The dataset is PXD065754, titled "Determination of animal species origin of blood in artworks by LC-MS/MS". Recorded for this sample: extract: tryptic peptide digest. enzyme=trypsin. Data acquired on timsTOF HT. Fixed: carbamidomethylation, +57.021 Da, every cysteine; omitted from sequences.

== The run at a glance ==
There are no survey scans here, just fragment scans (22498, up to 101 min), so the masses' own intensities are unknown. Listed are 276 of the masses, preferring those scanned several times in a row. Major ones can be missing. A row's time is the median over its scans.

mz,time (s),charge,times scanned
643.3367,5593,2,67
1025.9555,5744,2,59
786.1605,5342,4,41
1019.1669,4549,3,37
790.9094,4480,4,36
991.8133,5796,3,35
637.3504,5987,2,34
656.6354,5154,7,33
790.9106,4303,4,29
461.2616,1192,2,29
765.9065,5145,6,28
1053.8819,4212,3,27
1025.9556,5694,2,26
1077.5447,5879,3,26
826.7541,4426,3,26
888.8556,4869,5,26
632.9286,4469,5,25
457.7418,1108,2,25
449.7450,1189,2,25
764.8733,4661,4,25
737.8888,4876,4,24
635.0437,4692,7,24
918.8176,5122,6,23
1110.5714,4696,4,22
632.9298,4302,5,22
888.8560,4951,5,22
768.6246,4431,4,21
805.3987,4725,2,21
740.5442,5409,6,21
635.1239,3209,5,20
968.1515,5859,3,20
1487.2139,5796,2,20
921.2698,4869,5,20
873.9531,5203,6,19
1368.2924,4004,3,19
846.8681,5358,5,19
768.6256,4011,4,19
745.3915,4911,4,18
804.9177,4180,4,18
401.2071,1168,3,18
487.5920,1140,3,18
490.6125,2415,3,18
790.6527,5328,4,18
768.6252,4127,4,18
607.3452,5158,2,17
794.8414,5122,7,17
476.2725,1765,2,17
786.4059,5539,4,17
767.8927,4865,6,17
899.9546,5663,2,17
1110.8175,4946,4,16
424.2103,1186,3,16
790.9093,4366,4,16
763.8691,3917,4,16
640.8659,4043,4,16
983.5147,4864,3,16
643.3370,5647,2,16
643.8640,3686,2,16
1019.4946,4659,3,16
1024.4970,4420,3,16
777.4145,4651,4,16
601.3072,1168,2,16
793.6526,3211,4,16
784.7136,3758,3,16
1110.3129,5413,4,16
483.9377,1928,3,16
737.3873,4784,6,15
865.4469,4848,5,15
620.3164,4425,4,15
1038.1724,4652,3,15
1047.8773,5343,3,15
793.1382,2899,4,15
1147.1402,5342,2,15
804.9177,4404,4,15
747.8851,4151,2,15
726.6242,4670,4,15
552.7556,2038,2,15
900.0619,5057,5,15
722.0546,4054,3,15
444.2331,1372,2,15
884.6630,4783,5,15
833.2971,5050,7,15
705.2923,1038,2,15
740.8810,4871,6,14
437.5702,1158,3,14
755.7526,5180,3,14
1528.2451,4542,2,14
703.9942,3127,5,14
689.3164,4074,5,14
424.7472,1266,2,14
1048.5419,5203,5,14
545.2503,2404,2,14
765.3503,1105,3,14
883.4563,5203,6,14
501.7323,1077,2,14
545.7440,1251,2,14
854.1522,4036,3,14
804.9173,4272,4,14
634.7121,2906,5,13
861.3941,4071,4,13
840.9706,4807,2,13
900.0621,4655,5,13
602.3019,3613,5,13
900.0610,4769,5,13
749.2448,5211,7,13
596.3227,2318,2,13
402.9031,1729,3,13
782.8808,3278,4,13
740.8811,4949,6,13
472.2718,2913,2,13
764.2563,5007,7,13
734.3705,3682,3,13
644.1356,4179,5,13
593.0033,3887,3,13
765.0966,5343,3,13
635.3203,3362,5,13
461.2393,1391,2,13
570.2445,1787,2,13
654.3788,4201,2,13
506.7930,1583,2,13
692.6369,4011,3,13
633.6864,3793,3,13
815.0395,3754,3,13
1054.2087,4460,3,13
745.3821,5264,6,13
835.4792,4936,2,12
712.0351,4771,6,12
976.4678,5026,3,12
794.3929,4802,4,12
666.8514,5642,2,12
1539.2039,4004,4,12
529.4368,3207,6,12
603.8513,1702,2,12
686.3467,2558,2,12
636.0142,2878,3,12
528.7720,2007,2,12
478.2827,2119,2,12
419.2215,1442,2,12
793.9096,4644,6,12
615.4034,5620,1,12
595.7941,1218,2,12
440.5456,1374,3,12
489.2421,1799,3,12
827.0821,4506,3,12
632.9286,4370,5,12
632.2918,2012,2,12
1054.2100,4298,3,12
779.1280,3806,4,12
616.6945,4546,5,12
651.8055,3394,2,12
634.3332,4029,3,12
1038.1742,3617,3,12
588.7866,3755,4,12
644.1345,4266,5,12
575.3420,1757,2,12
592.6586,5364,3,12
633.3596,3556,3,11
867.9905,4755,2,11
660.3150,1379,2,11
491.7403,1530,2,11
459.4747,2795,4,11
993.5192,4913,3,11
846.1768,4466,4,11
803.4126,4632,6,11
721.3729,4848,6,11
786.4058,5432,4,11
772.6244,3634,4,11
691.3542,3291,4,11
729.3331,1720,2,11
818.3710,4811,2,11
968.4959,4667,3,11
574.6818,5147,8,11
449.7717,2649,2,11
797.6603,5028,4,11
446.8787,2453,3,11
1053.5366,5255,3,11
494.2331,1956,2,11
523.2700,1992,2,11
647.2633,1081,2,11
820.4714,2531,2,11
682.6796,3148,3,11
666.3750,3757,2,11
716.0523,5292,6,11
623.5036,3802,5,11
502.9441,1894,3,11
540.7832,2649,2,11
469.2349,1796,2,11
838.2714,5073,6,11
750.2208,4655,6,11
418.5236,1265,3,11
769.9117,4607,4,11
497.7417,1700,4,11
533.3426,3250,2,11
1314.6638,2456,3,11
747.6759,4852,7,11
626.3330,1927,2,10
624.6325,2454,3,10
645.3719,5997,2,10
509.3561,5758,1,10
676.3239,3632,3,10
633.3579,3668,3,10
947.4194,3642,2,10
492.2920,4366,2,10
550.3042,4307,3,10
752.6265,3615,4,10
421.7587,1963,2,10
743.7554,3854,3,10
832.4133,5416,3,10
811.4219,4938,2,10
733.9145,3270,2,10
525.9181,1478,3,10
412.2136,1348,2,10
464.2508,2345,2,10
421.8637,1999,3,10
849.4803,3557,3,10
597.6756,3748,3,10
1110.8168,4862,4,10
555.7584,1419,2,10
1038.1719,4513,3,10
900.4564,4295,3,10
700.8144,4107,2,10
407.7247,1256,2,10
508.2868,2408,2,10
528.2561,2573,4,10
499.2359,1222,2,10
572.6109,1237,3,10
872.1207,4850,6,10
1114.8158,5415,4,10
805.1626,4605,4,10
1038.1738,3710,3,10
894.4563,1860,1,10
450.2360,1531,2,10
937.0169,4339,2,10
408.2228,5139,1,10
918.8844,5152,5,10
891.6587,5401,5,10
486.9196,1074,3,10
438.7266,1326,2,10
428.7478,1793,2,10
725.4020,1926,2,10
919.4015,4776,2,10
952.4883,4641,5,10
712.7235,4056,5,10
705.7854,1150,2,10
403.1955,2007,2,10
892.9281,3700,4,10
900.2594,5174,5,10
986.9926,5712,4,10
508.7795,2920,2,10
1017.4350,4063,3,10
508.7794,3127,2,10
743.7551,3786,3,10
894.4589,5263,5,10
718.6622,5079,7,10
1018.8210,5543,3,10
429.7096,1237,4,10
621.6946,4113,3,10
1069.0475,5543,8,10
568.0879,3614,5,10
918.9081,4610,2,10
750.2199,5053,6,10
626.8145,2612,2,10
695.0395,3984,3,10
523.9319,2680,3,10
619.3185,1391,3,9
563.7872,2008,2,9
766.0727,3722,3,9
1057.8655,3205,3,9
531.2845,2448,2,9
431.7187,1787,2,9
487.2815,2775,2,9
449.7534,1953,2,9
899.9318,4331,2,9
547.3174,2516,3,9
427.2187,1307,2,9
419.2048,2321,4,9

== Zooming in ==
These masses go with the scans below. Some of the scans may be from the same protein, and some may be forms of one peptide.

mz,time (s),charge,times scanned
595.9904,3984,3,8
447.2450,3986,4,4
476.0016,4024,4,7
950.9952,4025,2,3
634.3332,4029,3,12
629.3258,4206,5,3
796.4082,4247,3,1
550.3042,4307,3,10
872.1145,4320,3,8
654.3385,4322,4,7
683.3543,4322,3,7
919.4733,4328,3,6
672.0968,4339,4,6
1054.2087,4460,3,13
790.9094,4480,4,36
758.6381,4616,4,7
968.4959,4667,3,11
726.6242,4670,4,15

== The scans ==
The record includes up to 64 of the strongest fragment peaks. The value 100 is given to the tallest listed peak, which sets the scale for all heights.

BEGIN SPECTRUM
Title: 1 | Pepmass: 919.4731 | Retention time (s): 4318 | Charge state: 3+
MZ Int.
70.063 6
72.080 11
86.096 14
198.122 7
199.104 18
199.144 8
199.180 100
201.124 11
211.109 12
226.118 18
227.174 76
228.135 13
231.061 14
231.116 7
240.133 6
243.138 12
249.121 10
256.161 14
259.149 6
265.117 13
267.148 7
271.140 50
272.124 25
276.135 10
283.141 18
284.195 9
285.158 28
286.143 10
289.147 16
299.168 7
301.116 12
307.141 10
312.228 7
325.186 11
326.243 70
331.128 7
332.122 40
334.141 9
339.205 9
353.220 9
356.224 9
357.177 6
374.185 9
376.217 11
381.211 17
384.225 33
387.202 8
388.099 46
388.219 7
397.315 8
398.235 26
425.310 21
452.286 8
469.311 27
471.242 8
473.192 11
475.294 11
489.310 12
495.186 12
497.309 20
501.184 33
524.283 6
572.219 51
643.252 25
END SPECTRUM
Matched peaks: 289.147 is y3; 388.219 is y4; 227.174 is b2; 284.195 is b3; 398.235 is b4; 497.309 is b5; 271.140 is y3-H2O; 272.124 is y3-NH3; 381.211 is b4-NH3; 199.180 is a2; 469.311 is a5; 299.168 is internal-VQA; 312.228 is internal-VLV; 325.186 is internal-PQV; 384.225 is internal-LGNV; 524.283 is internal-PQVQA; 70.063 is imm(P); 72.080 is imm(V); 86.096 is imm(L/I)
Suggested sequence: LLGNVLVCVLAHHFGHDFNPQVQAA
Estimated probability: 65%
Close rivals: something unlisted 35%

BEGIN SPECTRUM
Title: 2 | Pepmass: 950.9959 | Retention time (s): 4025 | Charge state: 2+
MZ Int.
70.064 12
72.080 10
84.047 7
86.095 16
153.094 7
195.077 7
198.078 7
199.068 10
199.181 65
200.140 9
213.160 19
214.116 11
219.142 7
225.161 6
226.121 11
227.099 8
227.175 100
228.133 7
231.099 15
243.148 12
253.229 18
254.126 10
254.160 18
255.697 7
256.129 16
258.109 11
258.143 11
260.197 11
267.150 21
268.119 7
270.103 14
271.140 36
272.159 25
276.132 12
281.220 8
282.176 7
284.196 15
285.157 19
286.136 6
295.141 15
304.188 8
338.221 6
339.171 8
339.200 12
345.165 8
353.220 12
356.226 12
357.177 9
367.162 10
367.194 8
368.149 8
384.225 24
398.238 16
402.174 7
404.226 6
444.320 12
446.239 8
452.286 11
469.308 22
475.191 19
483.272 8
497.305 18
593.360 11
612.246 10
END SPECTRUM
Matched peaks: 475.191 is y4; 612.246 is y5; 227.175 is b2; 284.196 is b3; 398.238 is b4; 497.305 is b5; 593.360 is b6-NH3; 199.181 is a2; 469.308 is a5; 271.140 is internal-GNV; 384.225 is internal-LGNV; 72.080 is imm(V); 86.095 is imm(L/I)
Suggested sequence: LLGNVLVCVLAHHFGHD
Estimated probability: 55%
Close rivals: something unlisted 45%

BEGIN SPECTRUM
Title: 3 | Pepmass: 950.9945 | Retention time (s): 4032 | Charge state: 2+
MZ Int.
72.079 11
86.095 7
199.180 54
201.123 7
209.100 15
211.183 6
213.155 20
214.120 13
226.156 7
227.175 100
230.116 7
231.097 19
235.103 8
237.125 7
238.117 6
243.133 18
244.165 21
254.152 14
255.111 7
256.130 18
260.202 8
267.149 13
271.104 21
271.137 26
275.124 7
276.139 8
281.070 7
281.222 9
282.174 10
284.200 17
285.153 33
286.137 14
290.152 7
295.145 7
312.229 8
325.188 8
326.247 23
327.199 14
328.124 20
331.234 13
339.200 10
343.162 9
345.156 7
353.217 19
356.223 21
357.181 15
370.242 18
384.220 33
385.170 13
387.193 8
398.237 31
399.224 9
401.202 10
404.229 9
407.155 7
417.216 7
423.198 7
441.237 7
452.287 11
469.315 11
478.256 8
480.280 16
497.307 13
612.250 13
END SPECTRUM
Matched peaks: 271.104 is y2; 328.124 is y3; 612.250 is y5; 227.175 is b2; 284.200 is b3; 398.237 is b4; 497.307 is b5; 480.280 is b5-NH3; 199.180 is a2; 370.242 is a4; 469.315 is a5; 271.137 is internal-GNV; 285.153 is internal-LGN; 312.229 is internal-VLV; 327.199 is internal-NVL; 384.220 is internal-LGNV; 72.079 is imm(V); 86.095 is imm(L/I)
Suggested sequence: LLGNVLVCVLAHHFGHD
Estimated probability: 60%
Close rivals: something unlisted 40%

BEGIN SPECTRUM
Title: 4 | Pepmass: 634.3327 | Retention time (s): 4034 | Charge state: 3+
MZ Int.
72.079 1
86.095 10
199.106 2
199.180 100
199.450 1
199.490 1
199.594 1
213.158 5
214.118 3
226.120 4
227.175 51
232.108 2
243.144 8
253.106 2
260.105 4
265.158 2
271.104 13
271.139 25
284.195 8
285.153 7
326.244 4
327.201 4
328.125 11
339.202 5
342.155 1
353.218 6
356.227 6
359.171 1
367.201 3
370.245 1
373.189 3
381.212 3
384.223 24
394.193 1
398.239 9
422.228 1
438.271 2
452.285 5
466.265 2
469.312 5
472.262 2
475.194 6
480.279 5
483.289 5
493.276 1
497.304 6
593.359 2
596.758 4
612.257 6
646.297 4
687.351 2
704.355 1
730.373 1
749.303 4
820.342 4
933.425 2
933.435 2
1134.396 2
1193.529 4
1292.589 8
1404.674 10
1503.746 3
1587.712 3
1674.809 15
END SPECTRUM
Matched peaks: 271.104 is y2; 328.125 is y3; 475.194 is y4; 612.257 is y5; 749.303 is y6; 820.342 is y7; 933.435 is y8; 596.758 is y10++; 646.297 is y11++; 1404.674 is y12; 1503.746 is y13; 1674.809 is y15; 227.175 is b2; 284.195 is b3; 398.239 is b4; 497.304 is b5; 381.212 is b4-NH3; 480.279 is b5-NH3; 593.359 is b6-NH3; 199.180 is a2; 370.245 is a4; 469.312 is a5; 213.158 is internal-VL; 214.118 is internal-NV; 232.108 is internal-VC-CO; 260.105 is internal-VC; 271.139 is internal-GNV; 285.153 is internal-LGN; 327.201 is internal-NVL; 342.155 is internal-HFG; 359.171 is internal-VCV; 373.189 is internal-LVC; 384.223 is internal-LGNV; 72.079 is imm(V); 86.095 is imm(L/I)
Suggested sequence: LLGNVLVCVLAHHFGHD
Estimated probability: 99%

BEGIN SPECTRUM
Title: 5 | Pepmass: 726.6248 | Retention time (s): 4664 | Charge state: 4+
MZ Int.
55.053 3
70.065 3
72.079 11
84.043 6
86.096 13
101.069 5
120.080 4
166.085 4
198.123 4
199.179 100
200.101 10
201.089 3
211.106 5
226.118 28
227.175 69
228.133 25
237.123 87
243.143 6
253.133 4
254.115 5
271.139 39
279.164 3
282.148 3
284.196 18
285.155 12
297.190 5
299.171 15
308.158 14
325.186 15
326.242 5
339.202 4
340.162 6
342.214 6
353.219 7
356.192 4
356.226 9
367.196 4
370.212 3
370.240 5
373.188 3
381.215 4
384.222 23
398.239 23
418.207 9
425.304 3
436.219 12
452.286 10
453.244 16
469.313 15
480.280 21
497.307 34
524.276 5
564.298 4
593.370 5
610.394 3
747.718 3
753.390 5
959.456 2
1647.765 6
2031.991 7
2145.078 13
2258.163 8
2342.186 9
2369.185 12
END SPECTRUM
Against scan 4, the neutral mass is about 1002.49 Da heavier. Recurring here: that scan's b2, b3, b4 and b5.
Matched peaks: 166.085 is y1; 237.123 is y2; 308.158 is y3; 436.219 is y4; 227.175 is b2; 284.196 is b3; 398.239 is b4; 497.307 is b5; 610.394 is b6; 747.718 is b20+++; 2369.185 is b21; 418.207 is y4-H2O; 959.456 is y17-H2O++; 381.215 is b4-NH3; 480.280 is b5-NH3; 593.370 is b6-NH3; 199.179 is a2; 469.313 is a5; 198.123 is internal-PQ-CO; 200.101 is internal-QA; 226.118 is internal-PQ; 228.133 is internal-QV; 271.139 is internal-GNV; 285.155 is internal-LGN; 299.171 is internal-VQA; 325.186 is internal-PQV; 340.162 is internal-NPQ; 356.192 is internal-QVQ; 373.188 is internal-LVC; 384.222 is internal-LGNV; 453.244 is internal-PQVQ; 70.065 is imm(P); 72.079 is imm(V); 86.096 is imm(L/I); 101.069 is imm(Q); 120.080 is imm(F)
Suggested sequence: LLGNVLVCVLAHHFGHDFNPQVQAAF
Estimated probability: 90%

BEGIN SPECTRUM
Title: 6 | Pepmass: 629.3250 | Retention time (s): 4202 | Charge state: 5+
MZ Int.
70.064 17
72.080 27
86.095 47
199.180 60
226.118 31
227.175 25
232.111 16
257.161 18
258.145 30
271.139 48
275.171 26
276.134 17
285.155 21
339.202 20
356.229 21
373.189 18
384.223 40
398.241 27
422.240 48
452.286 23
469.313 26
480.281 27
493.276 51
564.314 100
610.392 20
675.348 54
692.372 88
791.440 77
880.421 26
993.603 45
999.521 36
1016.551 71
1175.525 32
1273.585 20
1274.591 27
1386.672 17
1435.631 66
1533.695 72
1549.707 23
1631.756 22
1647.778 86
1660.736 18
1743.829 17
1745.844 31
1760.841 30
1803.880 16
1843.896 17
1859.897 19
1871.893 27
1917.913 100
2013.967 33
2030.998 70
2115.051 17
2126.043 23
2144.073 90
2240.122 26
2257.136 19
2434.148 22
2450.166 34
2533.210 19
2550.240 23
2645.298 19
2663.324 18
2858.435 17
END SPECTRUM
Matched peaks: 275.171 is y2; 422.240 is y3; 493.276 is y4; 564.314 is y5; 692.372 is y6; 791.440 is y7; 1016.551 is y9; 2434.148 is y21; 2533.210 is y22; 227.175 is b2; 398.241 is b4; 610.392 is b6; 257.161 is y2-H2O; 258.145 is y2-NH3; 675.348 is y6-NH3; 480.281 is b5-NH3; 199.180 is a2; 271.139 is internal-GNV; 285.155 is internal-LGN; 373.189 is internal-LVC; 384.223 is internal-LGNV; 70.064 is imm(P); 72.080 is imm(V); 86.095 is imm(L/I)
Suggested sequence: LLGNVLVCVLAHHFGHDFN(-17.03)PQVQAAFQK
Estimated probability: 30%
Close rivals: something unlisted 70%

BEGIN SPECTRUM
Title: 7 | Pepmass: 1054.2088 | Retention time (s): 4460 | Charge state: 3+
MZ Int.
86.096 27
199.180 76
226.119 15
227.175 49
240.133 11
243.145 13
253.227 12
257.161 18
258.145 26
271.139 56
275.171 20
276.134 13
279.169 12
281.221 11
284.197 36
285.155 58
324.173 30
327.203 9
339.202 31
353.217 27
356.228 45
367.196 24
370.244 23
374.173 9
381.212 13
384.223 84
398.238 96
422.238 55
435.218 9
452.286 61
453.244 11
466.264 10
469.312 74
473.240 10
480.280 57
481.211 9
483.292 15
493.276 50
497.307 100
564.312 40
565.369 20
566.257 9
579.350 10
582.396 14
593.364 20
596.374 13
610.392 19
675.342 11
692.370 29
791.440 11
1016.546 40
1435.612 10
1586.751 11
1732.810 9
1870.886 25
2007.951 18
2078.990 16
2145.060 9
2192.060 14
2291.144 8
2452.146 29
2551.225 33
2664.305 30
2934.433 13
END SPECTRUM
Matched peaks: nothing assigned
Suggested sequence: no peptide assigned

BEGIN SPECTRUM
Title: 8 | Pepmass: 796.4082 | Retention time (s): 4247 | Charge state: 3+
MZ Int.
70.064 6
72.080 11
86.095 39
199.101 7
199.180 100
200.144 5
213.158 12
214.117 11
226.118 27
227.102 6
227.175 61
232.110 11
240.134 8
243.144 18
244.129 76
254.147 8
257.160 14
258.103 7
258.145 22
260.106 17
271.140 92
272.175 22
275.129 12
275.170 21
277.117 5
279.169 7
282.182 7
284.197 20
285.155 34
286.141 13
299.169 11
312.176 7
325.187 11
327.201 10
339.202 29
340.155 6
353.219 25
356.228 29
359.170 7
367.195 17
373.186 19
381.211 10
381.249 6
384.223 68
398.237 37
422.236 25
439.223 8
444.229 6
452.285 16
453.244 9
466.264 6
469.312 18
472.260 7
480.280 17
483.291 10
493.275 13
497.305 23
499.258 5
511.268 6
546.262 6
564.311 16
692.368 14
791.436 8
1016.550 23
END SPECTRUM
Relative to scan 4, the neutral mass is about 486.23 Da heavier. Shared peaks include that scan's b2, b3, b4 and b5.
Matched peaks: 244.129 is y2; 227.175 is b2; 284.197 is b3; 398.237 is b4; 497.305 is b5; 226.118 is y2-H2O; 227.102 is y2-NH3; 381.211 is b4-NH3; 480.280 is b5-NH3; 199.180 is a2; 469.312 is a5; 271.140 is internal-GNV; 285.155 is internal-LGN; 327.201 is internal-NVL; 359.170 is internal-FNP; 384.223 is internal-LGNV; 444.229 is internal-CVLA; 472.260 is internal-VLVC; 70.064 is imm(P); 72.080 is imm(V); 86.095 is imm(L/I)
Suggested sequence: LLGNVLVCVLAHHFGHDFNPQ
Estimated probability: 80%
Close rivals: something unlisted 20%

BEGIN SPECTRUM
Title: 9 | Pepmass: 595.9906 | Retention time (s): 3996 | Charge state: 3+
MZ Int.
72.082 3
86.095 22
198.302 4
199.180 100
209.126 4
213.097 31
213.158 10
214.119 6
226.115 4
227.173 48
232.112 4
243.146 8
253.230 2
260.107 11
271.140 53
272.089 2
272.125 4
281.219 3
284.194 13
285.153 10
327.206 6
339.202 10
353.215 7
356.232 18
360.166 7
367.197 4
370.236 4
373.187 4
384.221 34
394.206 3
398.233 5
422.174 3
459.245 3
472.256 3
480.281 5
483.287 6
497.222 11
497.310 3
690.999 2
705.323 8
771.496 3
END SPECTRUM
Against scan 4, this peptide measures about 115.03 Da lighter. Shared peaks include that scan's b2, b3, b4 and b5. Shifted by that mass: scan 4's y3 to 213.097 (y2 here), y4 to 360.166 (y3 here), y5 to 497.222 (y4 here), y7 to 705.323 (y6 here).
Matched peaks: 213.097 is y2; 360.166 is y3; 497.222 is y4; 705.323 is y6; 459.245 is y8++; 227.173 is b2; 284.194 is b3; 398.233 is b4; 497.310 is b5; 480.281 is b5-NH3; 199.180 is a2; 213.158 is internal-VL; 214.119 is internal-NV; 232.112 is internal-VC-CO; 260.107 is internal-VC; 271.140 is internal-GNV; 285.153 is internal-LGN; 373.187 is internal-LVC; 384.221 is internal-LGNV; 472.256 is internal-VLVC; 72.082 is imm(V); 86.095 is imm(L/I)
Suggested sequence: LLGNVLVCVLAHHFGH
Estimated probability: 99%

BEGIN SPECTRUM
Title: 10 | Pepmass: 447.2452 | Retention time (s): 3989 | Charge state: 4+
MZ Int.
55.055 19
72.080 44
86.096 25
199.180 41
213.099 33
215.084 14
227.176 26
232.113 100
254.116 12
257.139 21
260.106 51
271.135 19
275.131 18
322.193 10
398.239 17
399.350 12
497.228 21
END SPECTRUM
The same neutral mass as scan 9, at another charge and at about the same time. Shared peaks include that scan's b2, b4, y2 and y4.
Matched peaks: 213.099 is y2; 497.228 is y4; 227.176 is b2; 398.239 is b4; 199.180 is a2; 232.113 is internal-VC-CO; 260.106 is internal-VC; 72.080 is imm(V); 86.096 is imm(L/I)
Suggested sequence: LLGNVLVCVLAHHFGH
Estimated probability: 75%
Close rivals: something unlisted 25%

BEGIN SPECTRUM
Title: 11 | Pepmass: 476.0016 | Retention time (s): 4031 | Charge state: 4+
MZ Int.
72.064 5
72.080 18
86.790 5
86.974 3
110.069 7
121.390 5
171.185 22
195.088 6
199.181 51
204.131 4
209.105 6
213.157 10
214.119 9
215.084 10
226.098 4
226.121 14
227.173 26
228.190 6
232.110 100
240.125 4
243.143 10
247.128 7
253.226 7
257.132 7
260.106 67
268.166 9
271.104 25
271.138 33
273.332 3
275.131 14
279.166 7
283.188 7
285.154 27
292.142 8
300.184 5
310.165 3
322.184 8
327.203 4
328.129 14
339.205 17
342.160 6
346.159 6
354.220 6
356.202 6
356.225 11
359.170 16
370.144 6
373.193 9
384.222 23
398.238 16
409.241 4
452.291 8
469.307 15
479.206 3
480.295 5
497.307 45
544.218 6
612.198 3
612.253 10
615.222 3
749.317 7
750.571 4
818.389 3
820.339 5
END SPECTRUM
Same neutral mass as scan 4, in a different charge state and at about the same time. Recurring here: that scan's b2, b4, b5, y2, y3, y5, y6 and y7.
Matched peaks: 271.104 is y2; 328.129 is y3; 612.253 is y5; 749.317 is y6; 820.339 is y7; 227.173 is b2; 398.238 is b4; 497.307 is b5; 199.181 is a2; 271.138 is internal-GNV; 285.154 is internal-LGN; 322.184 is internal-LAH; 327.203 is internal-NVL; 346.159 is internal-AHH; 384.222 is internal-LGNV; 72.080 is imm(V); 110.069 is imm(H)
Suggested sequence: LLGNVLVCVLAHHFGHD
Estimated probability: 99%

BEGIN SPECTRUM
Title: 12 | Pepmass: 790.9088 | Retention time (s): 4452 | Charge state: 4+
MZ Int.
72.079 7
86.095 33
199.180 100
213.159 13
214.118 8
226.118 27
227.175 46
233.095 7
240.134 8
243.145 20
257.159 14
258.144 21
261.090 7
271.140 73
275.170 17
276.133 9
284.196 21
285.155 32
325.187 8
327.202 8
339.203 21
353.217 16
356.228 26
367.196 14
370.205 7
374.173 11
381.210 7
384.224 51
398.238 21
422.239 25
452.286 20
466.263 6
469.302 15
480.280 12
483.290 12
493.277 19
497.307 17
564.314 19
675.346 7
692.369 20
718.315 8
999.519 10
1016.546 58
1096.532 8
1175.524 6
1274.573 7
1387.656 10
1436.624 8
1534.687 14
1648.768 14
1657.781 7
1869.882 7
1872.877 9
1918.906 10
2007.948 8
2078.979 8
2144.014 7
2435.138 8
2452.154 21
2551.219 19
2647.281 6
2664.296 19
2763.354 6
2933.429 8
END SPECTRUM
Matched peaks: 275.170 is y2; 422.239 is y3; 493.277 is y4; 564.314 is y5; 692.369 is y6; 1016.546 is y9; 2007.948 is y17; 2078.979 is y18; 1096.532 is y19++; 2933.429 is y26; 227.175 is b2; 284.196 is b3; 398.238 is b4; 497.307 is b5; 257.159 is y2-H2O; 258.144 is y2-NH3; 675.346 is y6-NH3; 999.519 is y9-NH3; 381.210 is b4-NH3; 480.280 is b5-NH3; 199.180 is a2; 213.159 is internal-VL; 214.118 is internal-NV; 226.118 is internal-PQ; 271.140 is internal-GNV; 276.133 is internal-FQ; 285.155 is internal-LGN; 325.187 is internal-PQV; 327.202 is internal-NVL; 370.205 is internal-VQAA; 384.224 is internal-LGNV; 72.079 is imm(V); 86.095 is imm(L/I)
Suggested sequence: LLGNVLVCVLAHHFGHDFNPQVQAAFQK isolated at M+1
Estimated probability: 30%
Close rivals: LLGNVLVCVLAHHFGHDFN(+0.98)PQVQAAFQK 20%; something unlisted 50%

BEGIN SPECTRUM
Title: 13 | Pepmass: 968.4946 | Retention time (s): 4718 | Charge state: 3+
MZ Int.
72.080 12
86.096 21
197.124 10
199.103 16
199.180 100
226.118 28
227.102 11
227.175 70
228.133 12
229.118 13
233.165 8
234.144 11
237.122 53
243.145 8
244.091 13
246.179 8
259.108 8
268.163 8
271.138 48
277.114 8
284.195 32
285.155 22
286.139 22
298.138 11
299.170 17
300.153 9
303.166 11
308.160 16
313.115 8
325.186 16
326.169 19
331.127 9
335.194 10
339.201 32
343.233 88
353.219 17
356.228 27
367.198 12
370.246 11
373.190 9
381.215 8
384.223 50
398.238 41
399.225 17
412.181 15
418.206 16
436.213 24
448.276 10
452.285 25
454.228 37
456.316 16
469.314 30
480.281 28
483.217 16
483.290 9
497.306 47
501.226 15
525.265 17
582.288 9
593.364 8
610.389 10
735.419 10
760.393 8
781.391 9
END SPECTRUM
Same neutral mass as scan 5, in a different charge state. The peaks in common include scan 5's b2, b3, b4, b5, b6, y2, y3 and y4.
Matched peaks: 237.122 is y2; 308.160 is y3; 436.213 is y4; 760.393 is y7; 227.175 is b2; 284.195 is b3; 398.238 is b4; 497.306 is b5; 610.389 is b6; 418.206 is y4-H2O; 381.215 is b4-NH3; 480.281 is b5-NH3; 593.364 is b6-NH3; 199.180 is a2; 370.246 is a4; 469.314 is a5; 271.138 is internal-GNV; 285.155 is internal-LGN; 299.170 is internal-VQA; 325.186 is internal-PQV; 373.190 is internal-LVC; 384.223 is internal-LGNV; 72.080 is imm(V); 86.096 is imm(L/I)
Suggested sequence: LLGNVLVCVLAHHFGHDFNPQVQAAF
Estimated probability: 90%

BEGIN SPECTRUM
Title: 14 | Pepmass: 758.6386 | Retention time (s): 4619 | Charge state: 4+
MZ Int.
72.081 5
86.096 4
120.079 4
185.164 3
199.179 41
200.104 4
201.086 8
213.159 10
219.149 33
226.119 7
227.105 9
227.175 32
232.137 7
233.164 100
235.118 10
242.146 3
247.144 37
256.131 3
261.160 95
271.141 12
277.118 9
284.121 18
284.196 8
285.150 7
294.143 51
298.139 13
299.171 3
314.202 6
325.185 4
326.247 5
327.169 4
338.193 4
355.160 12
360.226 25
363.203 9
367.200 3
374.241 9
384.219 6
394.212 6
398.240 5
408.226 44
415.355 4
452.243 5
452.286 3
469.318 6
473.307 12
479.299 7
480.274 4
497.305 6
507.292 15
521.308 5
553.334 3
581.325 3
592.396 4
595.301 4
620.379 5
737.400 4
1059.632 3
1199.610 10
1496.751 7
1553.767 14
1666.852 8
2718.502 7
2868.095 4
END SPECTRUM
Relative to scan 5, this peptide measures about 128.06 Da heavier. Shared peaks include that scan's b2, b3, b4 and b5. Moved by the same mass: that scan's y1 to 294.143 (y2 here).
Matched peaks: 294.143 is y2; 227.175 is b2; 284.196 is b3; 398.240 is b4; 497.305 is b5; 277.118 is y2-NH3; 479.299 is b5-H2O; 480.274 is b5-NH3; 199.179 is a2; 271.141 is internal-GNV; 299.171 is internal-VQA; 325.185 is internal-PQV; 72.081 is imm(V); 86.096 is imm(L/I); 120.079 is imm(F)
Suggested sequence: LLGNVLVCVLAHHFGHDFNPQVQAAFQ
Estimated probability: 60%
Close rivals: something unlisted 40%

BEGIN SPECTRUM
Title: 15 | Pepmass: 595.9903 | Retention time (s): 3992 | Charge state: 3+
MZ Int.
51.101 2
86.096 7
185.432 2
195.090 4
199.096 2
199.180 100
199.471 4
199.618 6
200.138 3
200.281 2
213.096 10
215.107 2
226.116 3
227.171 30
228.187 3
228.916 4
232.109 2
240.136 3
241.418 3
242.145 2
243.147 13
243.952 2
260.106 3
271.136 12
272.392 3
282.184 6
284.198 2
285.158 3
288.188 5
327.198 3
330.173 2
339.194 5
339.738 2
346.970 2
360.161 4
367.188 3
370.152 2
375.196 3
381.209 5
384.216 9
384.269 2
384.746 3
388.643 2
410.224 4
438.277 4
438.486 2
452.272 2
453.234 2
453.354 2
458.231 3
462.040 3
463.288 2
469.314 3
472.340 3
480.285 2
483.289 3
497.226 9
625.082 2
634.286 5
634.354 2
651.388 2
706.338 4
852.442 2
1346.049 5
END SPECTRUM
Same precursor as scan 9 and at about the same time. Shared peaks include that scan's b2, b3, y2, y3 and y4.
Matched peaks: 213.096 is y2; 360.161 is y3; 497.226 is y4; 634.286 is y5; 227.171 is b2; 284.198 is b3; 381.209 is b4-NH3; 480.285 is b5-NH3; 199.180 is a2; 232.109 is internal-VC-CO; 260.106 is internal-VC; 271.136 is internal-GNV; 86.096 is imm(L/I)
Suggested sequence: LLGNVLVCVLAHHFGH
Estimated probability: 55%
Close rivals: something unlisted 45%

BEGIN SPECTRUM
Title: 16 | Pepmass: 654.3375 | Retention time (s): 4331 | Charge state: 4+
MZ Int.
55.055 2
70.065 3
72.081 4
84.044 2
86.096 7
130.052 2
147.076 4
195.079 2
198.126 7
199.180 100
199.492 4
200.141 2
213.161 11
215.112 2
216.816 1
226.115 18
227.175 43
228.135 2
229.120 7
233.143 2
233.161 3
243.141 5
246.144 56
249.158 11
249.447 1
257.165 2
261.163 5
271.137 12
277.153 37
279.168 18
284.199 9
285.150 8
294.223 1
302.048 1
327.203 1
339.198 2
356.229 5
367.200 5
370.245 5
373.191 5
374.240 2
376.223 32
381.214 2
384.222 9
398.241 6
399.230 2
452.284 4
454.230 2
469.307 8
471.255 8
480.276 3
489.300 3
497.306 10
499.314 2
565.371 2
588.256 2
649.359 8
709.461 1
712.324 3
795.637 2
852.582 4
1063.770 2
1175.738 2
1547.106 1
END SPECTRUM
Compared with scan 13, this peptide measures about 289.14 Da lighter. Recurring here: that scan's b2, b3, b4 and b5. Moved by the same mass: that scan's y4 to 147.076 (y1 here), y7 to 471.255 (y4 here).
Matched peaks: 147.076 is y1; 246.144 is y2; 471.255 is y4; 227.175 is b2; 284.199 is b3; 398.241 is b4; 497.306 is b5; 709.461 is b7; 228.135 is y2-H2O; 229.120 is y2-NH3; 454.230 is y4-NH3; 381.214 is b4-NH3; 480.276 is b5-NH3; 199.180 is a2; 370.245 is a4; 213.161 is internal-VL; 271.137 is internal-GNV; 327.203 is internal-NVL; 373.191 is internal-LVC; 384.222 is internal-LGNV; 70.065 is imm(P); 72.081 is imm(V); 84.044 is imm(Q-NH3); 86.096 is imm(L/I)
Suggested sequence: LLGNVLVCVLAHHFGHDFNPQVQ
Estimated probability: 90%

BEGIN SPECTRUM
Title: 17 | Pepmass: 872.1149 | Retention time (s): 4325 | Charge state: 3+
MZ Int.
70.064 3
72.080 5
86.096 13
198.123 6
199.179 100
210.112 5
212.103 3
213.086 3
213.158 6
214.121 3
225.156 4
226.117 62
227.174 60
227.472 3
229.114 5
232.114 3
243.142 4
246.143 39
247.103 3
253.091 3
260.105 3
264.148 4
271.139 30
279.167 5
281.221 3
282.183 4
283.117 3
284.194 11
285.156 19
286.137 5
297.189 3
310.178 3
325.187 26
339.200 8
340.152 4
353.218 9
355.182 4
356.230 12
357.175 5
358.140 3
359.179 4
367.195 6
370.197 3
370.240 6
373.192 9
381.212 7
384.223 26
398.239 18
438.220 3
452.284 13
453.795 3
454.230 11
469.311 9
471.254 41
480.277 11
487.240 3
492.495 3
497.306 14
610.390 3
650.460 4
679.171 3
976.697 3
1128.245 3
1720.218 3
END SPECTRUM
Same neutral mass as scan 16, at another charge and at about the same time. Shared peaks include scan 16's b2, b3, b4, b5, y2 and y4.
Matched peaks: 246.143 is y2; 471.254 is y4; 227.174 is b2; 284.194 is b3; 398.239 is b4; 497.306 is b5; 610.390 is b6; 229.114 is y2-NH3; 357.175 is y3-NH3; 454.230 is y4-NH3; 381.212 is b4-NH3; 480.277 is b5-NH3; 199.179 is a2; 469.311 is a5; 198.123 is internal-PQ-CO; 212.103 is internal-NP; 213.158 is internal-VL; 226.117 is internal-PQ; 253.091 is internal-HD; 260.105 is internal-VC; 271.139 is internal-GNV; 285.156 is internal-LGN; 325.187 is internal-PQV; 373.192 is internal-LVC; 384.223 is internal-LGNV; 70.064 is imm(P); 72.080 is imm(V); 86.096 is imm(L/I)
Suggested sequence: LLGNVLVCVLAHHFGHDFNPQVQ
Estimated probability: 90%

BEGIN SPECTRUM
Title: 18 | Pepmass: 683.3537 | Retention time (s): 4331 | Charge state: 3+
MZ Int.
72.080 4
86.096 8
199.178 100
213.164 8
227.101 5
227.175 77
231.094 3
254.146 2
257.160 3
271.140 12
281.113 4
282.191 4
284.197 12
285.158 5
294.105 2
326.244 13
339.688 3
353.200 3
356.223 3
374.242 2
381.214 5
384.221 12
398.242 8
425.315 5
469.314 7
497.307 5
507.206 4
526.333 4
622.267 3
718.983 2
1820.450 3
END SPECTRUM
Compared with scan 11, the neutral mass is about 147.06 Da heavier. Recurring here: that scan's b2, b4 and b5.
Matched peaks: 281.113 is y2; 622.267 is y5; 227.175 is b2; 284.197 is b3; 398.242 is b4; 497.307 is b5; 381.214 is b4-NH3; 199.178 is a2; 469.314 is a5; 271.140 is internal-GNV; 285.158 is internal-LGN; 72.080 is imm(V); 86.096 is imm(L/I)
Suggested sequence: LLGNVLVCVLAHHFGHDF
Estimated probability: 90%

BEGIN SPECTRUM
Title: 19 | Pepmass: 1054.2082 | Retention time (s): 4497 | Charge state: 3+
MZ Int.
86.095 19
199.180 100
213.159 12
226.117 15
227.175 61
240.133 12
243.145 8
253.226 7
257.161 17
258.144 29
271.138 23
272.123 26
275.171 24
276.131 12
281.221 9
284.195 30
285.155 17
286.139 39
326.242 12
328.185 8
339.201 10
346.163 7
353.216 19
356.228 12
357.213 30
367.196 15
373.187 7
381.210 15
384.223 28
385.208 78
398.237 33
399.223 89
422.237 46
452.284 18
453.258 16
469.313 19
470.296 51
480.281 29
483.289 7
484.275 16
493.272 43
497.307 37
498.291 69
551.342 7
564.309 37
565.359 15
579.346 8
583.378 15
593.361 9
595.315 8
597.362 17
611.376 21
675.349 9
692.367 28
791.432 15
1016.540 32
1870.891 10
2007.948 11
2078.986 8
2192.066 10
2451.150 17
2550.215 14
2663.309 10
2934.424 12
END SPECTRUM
Against scan 4, the neutral mass is about 1259.63 Da heavier. Shared peaks include scan 4's b2 and b3. Moved by the same mass: that scan's y15 to 2934.424 (y26 here).
Matched peaks: 275.171 is y2; 422.237 is y3; 493.272 is y4; 564.309 is y5; 692.367 is y6; 791.432 is y7; 1016.540 is y9; 1870.891 is y16; 2007.948 is y17; 2078.986 is y18; 2192.066 is y19; 2451.150 is y21; 2550.215 is y22; 2663.309 is y23; 2934.424 is y26; 227.175 is b2; 284.195 is b3; 399.223 is b4; 498.291 is b5; 611.376 is b6; 257.161 is y2-H2O; 258.144 is y2-NH3; 675.349 is y6-NH3; 381.210 is b4-H2O; 480.281 is b5-H2O; 593.361 is b6-H2O; 199.180 is a2; 470.296 is a5; 583.378 is a6; 213.159 is internal-VL; 226.117 is internal-PQ; 271.138 is internal-QAA; 272.123 is internal-GN(+0.98)V; 276.131 is internal-FQ; 286.139 is internal-LGN(+0.98); 328.185 is internal-N(+0.98)VL; 346.163 is internal-AHH; 373.187 is internal-LVC; 385.208 is internal-LGN(+0.98)V; 595.315 is internal-PQVQAA; 86.095 is imm(L/I)
Suggested sequence: LLGN(+0.98)VLVCVLAHHFGHDFNPQVQAAFQK
Estimated probability: 95%

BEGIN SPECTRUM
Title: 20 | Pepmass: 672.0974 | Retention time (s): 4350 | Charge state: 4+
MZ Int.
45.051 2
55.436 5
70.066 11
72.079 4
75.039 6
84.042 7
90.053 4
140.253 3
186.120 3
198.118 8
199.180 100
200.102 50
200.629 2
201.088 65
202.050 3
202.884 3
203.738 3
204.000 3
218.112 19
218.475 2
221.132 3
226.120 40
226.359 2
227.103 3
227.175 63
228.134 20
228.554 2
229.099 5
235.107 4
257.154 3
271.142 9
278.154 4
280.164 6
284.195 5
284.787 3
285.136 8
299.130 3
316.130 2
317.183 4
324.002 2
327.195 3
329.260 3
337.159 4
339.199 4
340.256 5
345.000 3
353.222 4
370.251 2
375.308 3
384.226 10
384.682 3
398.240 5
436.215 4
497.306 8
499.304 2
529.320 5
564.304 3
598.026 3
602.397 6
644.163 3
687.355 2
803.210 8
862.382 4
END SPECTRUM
Compared with scan 17, the neutral mass is about 71.04 Da heavier. Recurring here: that scan's b2, b3, b4 and b5. Shifted by that mass: that scan's y2 to 317.183 (y3 here).
Matched peaks: 90.053 is y1; 218.112 is y2; 317.183 is y3; 227.175 is b2; 284.195 is b3; 398.240 is b4; 497.306 is b5; 200.102 is y2-H2O; 201.088 is y2-NH3; 199.180 is a2; 228.134 is internal-QV; 70.066 is imm(P); 72.079 is imm(V)
Suggested sequence: LLGNVLVCVLAHHFGHDFNPQVQA
Estimated probability: 90%

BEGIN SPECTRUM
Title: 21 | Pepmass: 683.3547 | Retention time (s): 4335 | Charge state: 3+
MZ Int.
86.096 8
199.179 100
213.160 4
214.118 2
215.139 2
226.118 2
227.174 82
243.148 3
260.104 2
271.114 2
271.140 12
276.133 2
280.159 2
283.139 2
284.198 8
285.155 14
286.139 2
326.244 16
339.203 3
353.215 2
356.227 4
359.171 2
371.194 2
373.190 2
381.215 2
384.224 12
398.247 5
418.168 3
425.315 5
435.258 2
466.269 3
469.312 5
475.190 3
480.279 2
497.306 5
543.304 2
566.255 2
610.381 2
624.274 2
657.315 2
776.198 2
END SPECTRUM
Same precursor as scan 18 and at about the same time. Recurring here: that scan's b2, b3, b4 and b5.
Matched peaks: 418.168 is y3; 475.190 is y4; 227.174 is b2; 284.198 is b3; 398.247 is b4; 497.306 is b5; 610.381 is b6; 381.215 is b4-NH3; 480.279 is b5-NH3; 199.179 is a2; 469.312 is a5; 213.160 is internal-VL; 214.118 is internal-NV; 260.104 is internal-VC; 271.140 is internal-GNV; 285.155 is internal-LGN; 359.171 is internal-VCV; 373.190 is internal-LVC; 384.224 is internal-LGNV; 86.096 is imm(L/I)
Suggested sequence: LLGNVLVCVLAHHFGHDF
Estimated probability: 75%
Close rivals: something unlisted 25%

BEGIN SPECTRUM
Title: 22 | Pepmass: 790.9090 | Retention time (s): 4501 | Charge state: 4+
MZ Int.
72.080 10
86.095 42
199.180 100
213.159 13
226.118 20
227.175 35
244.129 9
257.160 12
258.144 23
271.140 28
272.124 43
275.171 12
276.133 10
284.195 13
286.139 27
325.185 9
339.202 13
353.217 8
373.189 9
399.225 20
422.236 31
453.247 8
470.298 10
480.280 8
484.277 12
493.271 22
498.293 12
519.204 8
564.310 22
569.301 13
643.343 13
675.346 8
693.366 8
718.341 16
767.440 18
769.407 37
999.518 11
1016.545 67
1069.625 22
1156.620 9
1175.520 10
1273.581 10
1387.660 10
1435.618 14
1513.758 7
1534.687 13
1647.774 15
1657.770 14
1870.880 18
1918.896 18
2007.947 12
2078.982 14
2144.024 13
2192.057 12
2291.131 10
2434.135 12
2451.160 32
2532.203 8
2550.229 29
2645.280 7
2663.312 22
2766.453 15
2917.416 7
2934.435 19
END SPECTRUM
The same neutral mass as scan 19, in a different charge state and at about the same time. Shared peaks include scan 19's y16, y17, y18, y19, y21, y22, y23 and y26.
Matched peaks: 275.171 is y2; 422.236 is y3; 493.271 is y4; 564.310 is y5; 1016.545 is y9; 1870.880 is y16; 2007.947 is y17; 2078.982 is y18; 2192.057 is y19; 2291.131 is y20; 2451.160 is y21; 2550.229 is y22; 2663.312 is y23; 2934.435 is y26; 227.175 is b2; 284.195 is b3; 399.225 is b4; 498.293 is b5; 257.160 is y2-H2O; 258.144 is y2-NH3; 675.346 is y6-NH3; 999.518 is y9-NH3; 2434.135 is y21-NH3; 2532.203 is y22-H2O; 2645.280 is y23-H2O; 2917.416 is y26-NH3; 480.280 is b5-H2O; 199.180 is a2; 470.298 is a5; 213.159 is internal-VL; 226.118 is internal-PQ; 271.140 is internal-QAA; 272.124 is internal-GN(+0.98)V; 276.133 is internal-FQ; 286.139 is internal-LGN(+0.98); 325.185 is internal-PQV; 373.189 is internal-LVC; 72.080 is imm(V); 86.095 is imm(L/I)
Suggested sequence: LLGN(+0.98)VLVCVLAHHFGHDFNPQVQAAFQK
Estimated probability: 99%

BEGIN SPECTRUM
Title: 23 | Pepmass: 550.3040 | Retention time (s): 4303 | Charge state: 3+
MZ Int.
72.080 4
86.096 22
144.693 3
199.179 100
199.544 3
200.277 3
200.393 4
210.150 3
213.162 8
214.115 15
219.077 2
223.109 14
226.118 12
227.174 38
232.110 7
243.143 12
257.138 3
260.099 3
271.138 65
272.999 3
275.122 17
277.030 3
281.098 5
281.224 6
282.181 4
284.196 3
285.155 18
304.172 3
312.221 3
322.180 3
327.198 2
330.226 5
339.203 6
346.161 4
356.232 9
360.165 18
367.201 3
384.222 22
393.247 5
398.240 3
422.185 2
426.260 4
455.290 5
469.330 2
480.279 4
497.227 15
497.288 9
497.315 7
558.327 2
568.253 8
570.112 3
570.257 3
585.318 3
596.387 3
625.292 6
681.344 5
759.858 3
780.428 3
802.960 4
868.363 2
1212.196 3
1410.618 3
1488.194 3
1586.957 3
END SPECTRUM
Against scan 9, the neutral mass is about 137.06 Da lighter. Recurring here: that scan's b2, b3, b4 and b5. Shifted by that mass: that scan's y3 to 223.109 (y2 here), y4 to 360.165 (y3 here), y6 to 568.253 (y5 here).
Matched peaks: 223.109 is y2; 360.165 is y3; 497.227 is y4; 568.253 is y5; 681.344 is y6; 780.428 is y7; 227.174 is b2; 284.196 is b3; 398.240 is b4; 497.315 is b5; 480.279 is b5-NH3; 199.179 is a2; 271.138 is internal-GNV; 285.155 is internal-LGN; 346.161 is internal-AHH; 384.222 is internal-LGNV; 72.080 is imm(V); 86.096 is imm(L/I)
Suggested sequence: LLGNVLVCVLAHHFG
Estimated probability: 99%

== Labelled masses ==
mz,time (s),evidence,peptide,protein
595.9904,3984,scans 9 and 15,LLGNVLVCVLAHHFGH,HBB (or a close relative)
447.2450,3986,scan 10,LLGNVLVCVLAHHFGH (uncertain),"HBB (or a close relative), if the peptide is right"
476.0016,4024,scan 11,LLGNVLVCVLAHHFGHD,HBB (or a close relative)
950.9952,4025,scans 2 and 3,LLGNVLVCVLAHHFGHD (uncertain),"HBB (or a close relative), if the peptide is right"
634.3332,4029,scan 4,LLGNVLVCVLAHHFGHD,HBB (or a close relative)
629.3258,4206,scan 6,LLGNVLVCVLAHHFGHDFN(-17.03)PQVQAAFQK (only a guess),"HBB (or a close relative), if the peptide is right"
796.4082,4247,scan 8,LLGNVLVCVLAHHFGHDFNPQ (uncertain),"HBB (or a close relative), if the peptide is right"
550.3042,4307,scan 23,LLGNVLVCVLAHHFG,HBB (or a close relative)
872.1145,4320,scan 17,LLGNVLVCVLAHHFGHDFNPQVQ,HBB (or a close relative)
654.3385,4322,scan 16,LLGNVLVCVLAHHFGHDFNPQVQ,HBB (or a close relative)
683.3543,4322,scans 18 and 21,LLGNVLVCVLAHHFGHDF,HBB (or a close relative)
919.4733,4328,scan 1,LLGNVLVCVLAHHFGHDFNPQVQAA (uncertain),"HBB (or a close relative), if the peptide is right"
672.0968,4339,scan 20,LLGNVLVCVLAHHFGHDFNPQVQA,HBB (or a close relative)
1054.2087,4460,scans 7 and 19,LLGN(+0.98)VLVCVLAHHFGHDFNPQVQAAFQK,HBB (or a close relative)
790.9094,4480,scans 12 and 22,LLGN(+0.98)VLVCVLAHHFGHDFNPQVQAAFQK,HBB (or a close relative)
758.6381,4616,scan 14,LLGNVLVCVLAHHFGHDFNPQVQAAFQ (uncertain),"HBB (or a close relative), if the peptide is right"
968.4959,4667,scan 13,LLGNVLVCVLAHHFGHDFNPQVQAAF,HBB (or a close relative)
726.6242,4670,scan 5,LLGNVLVCVLAHHFGHDFNPQVQAAF,HBB (or a close relative)

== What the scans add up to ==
- Scans 4, 5, 9, 11, 13, 16, 17, 18, 19, 20, 22 and 23: 8 peptides of Hemoglobin subunit beta-A/B (HBB, P07412). These scans cover residues 105-132 of its 146 residues. Scans 1, 2, 3, 6, 8, 10, 12, 14, 15 and 21 may belong here too.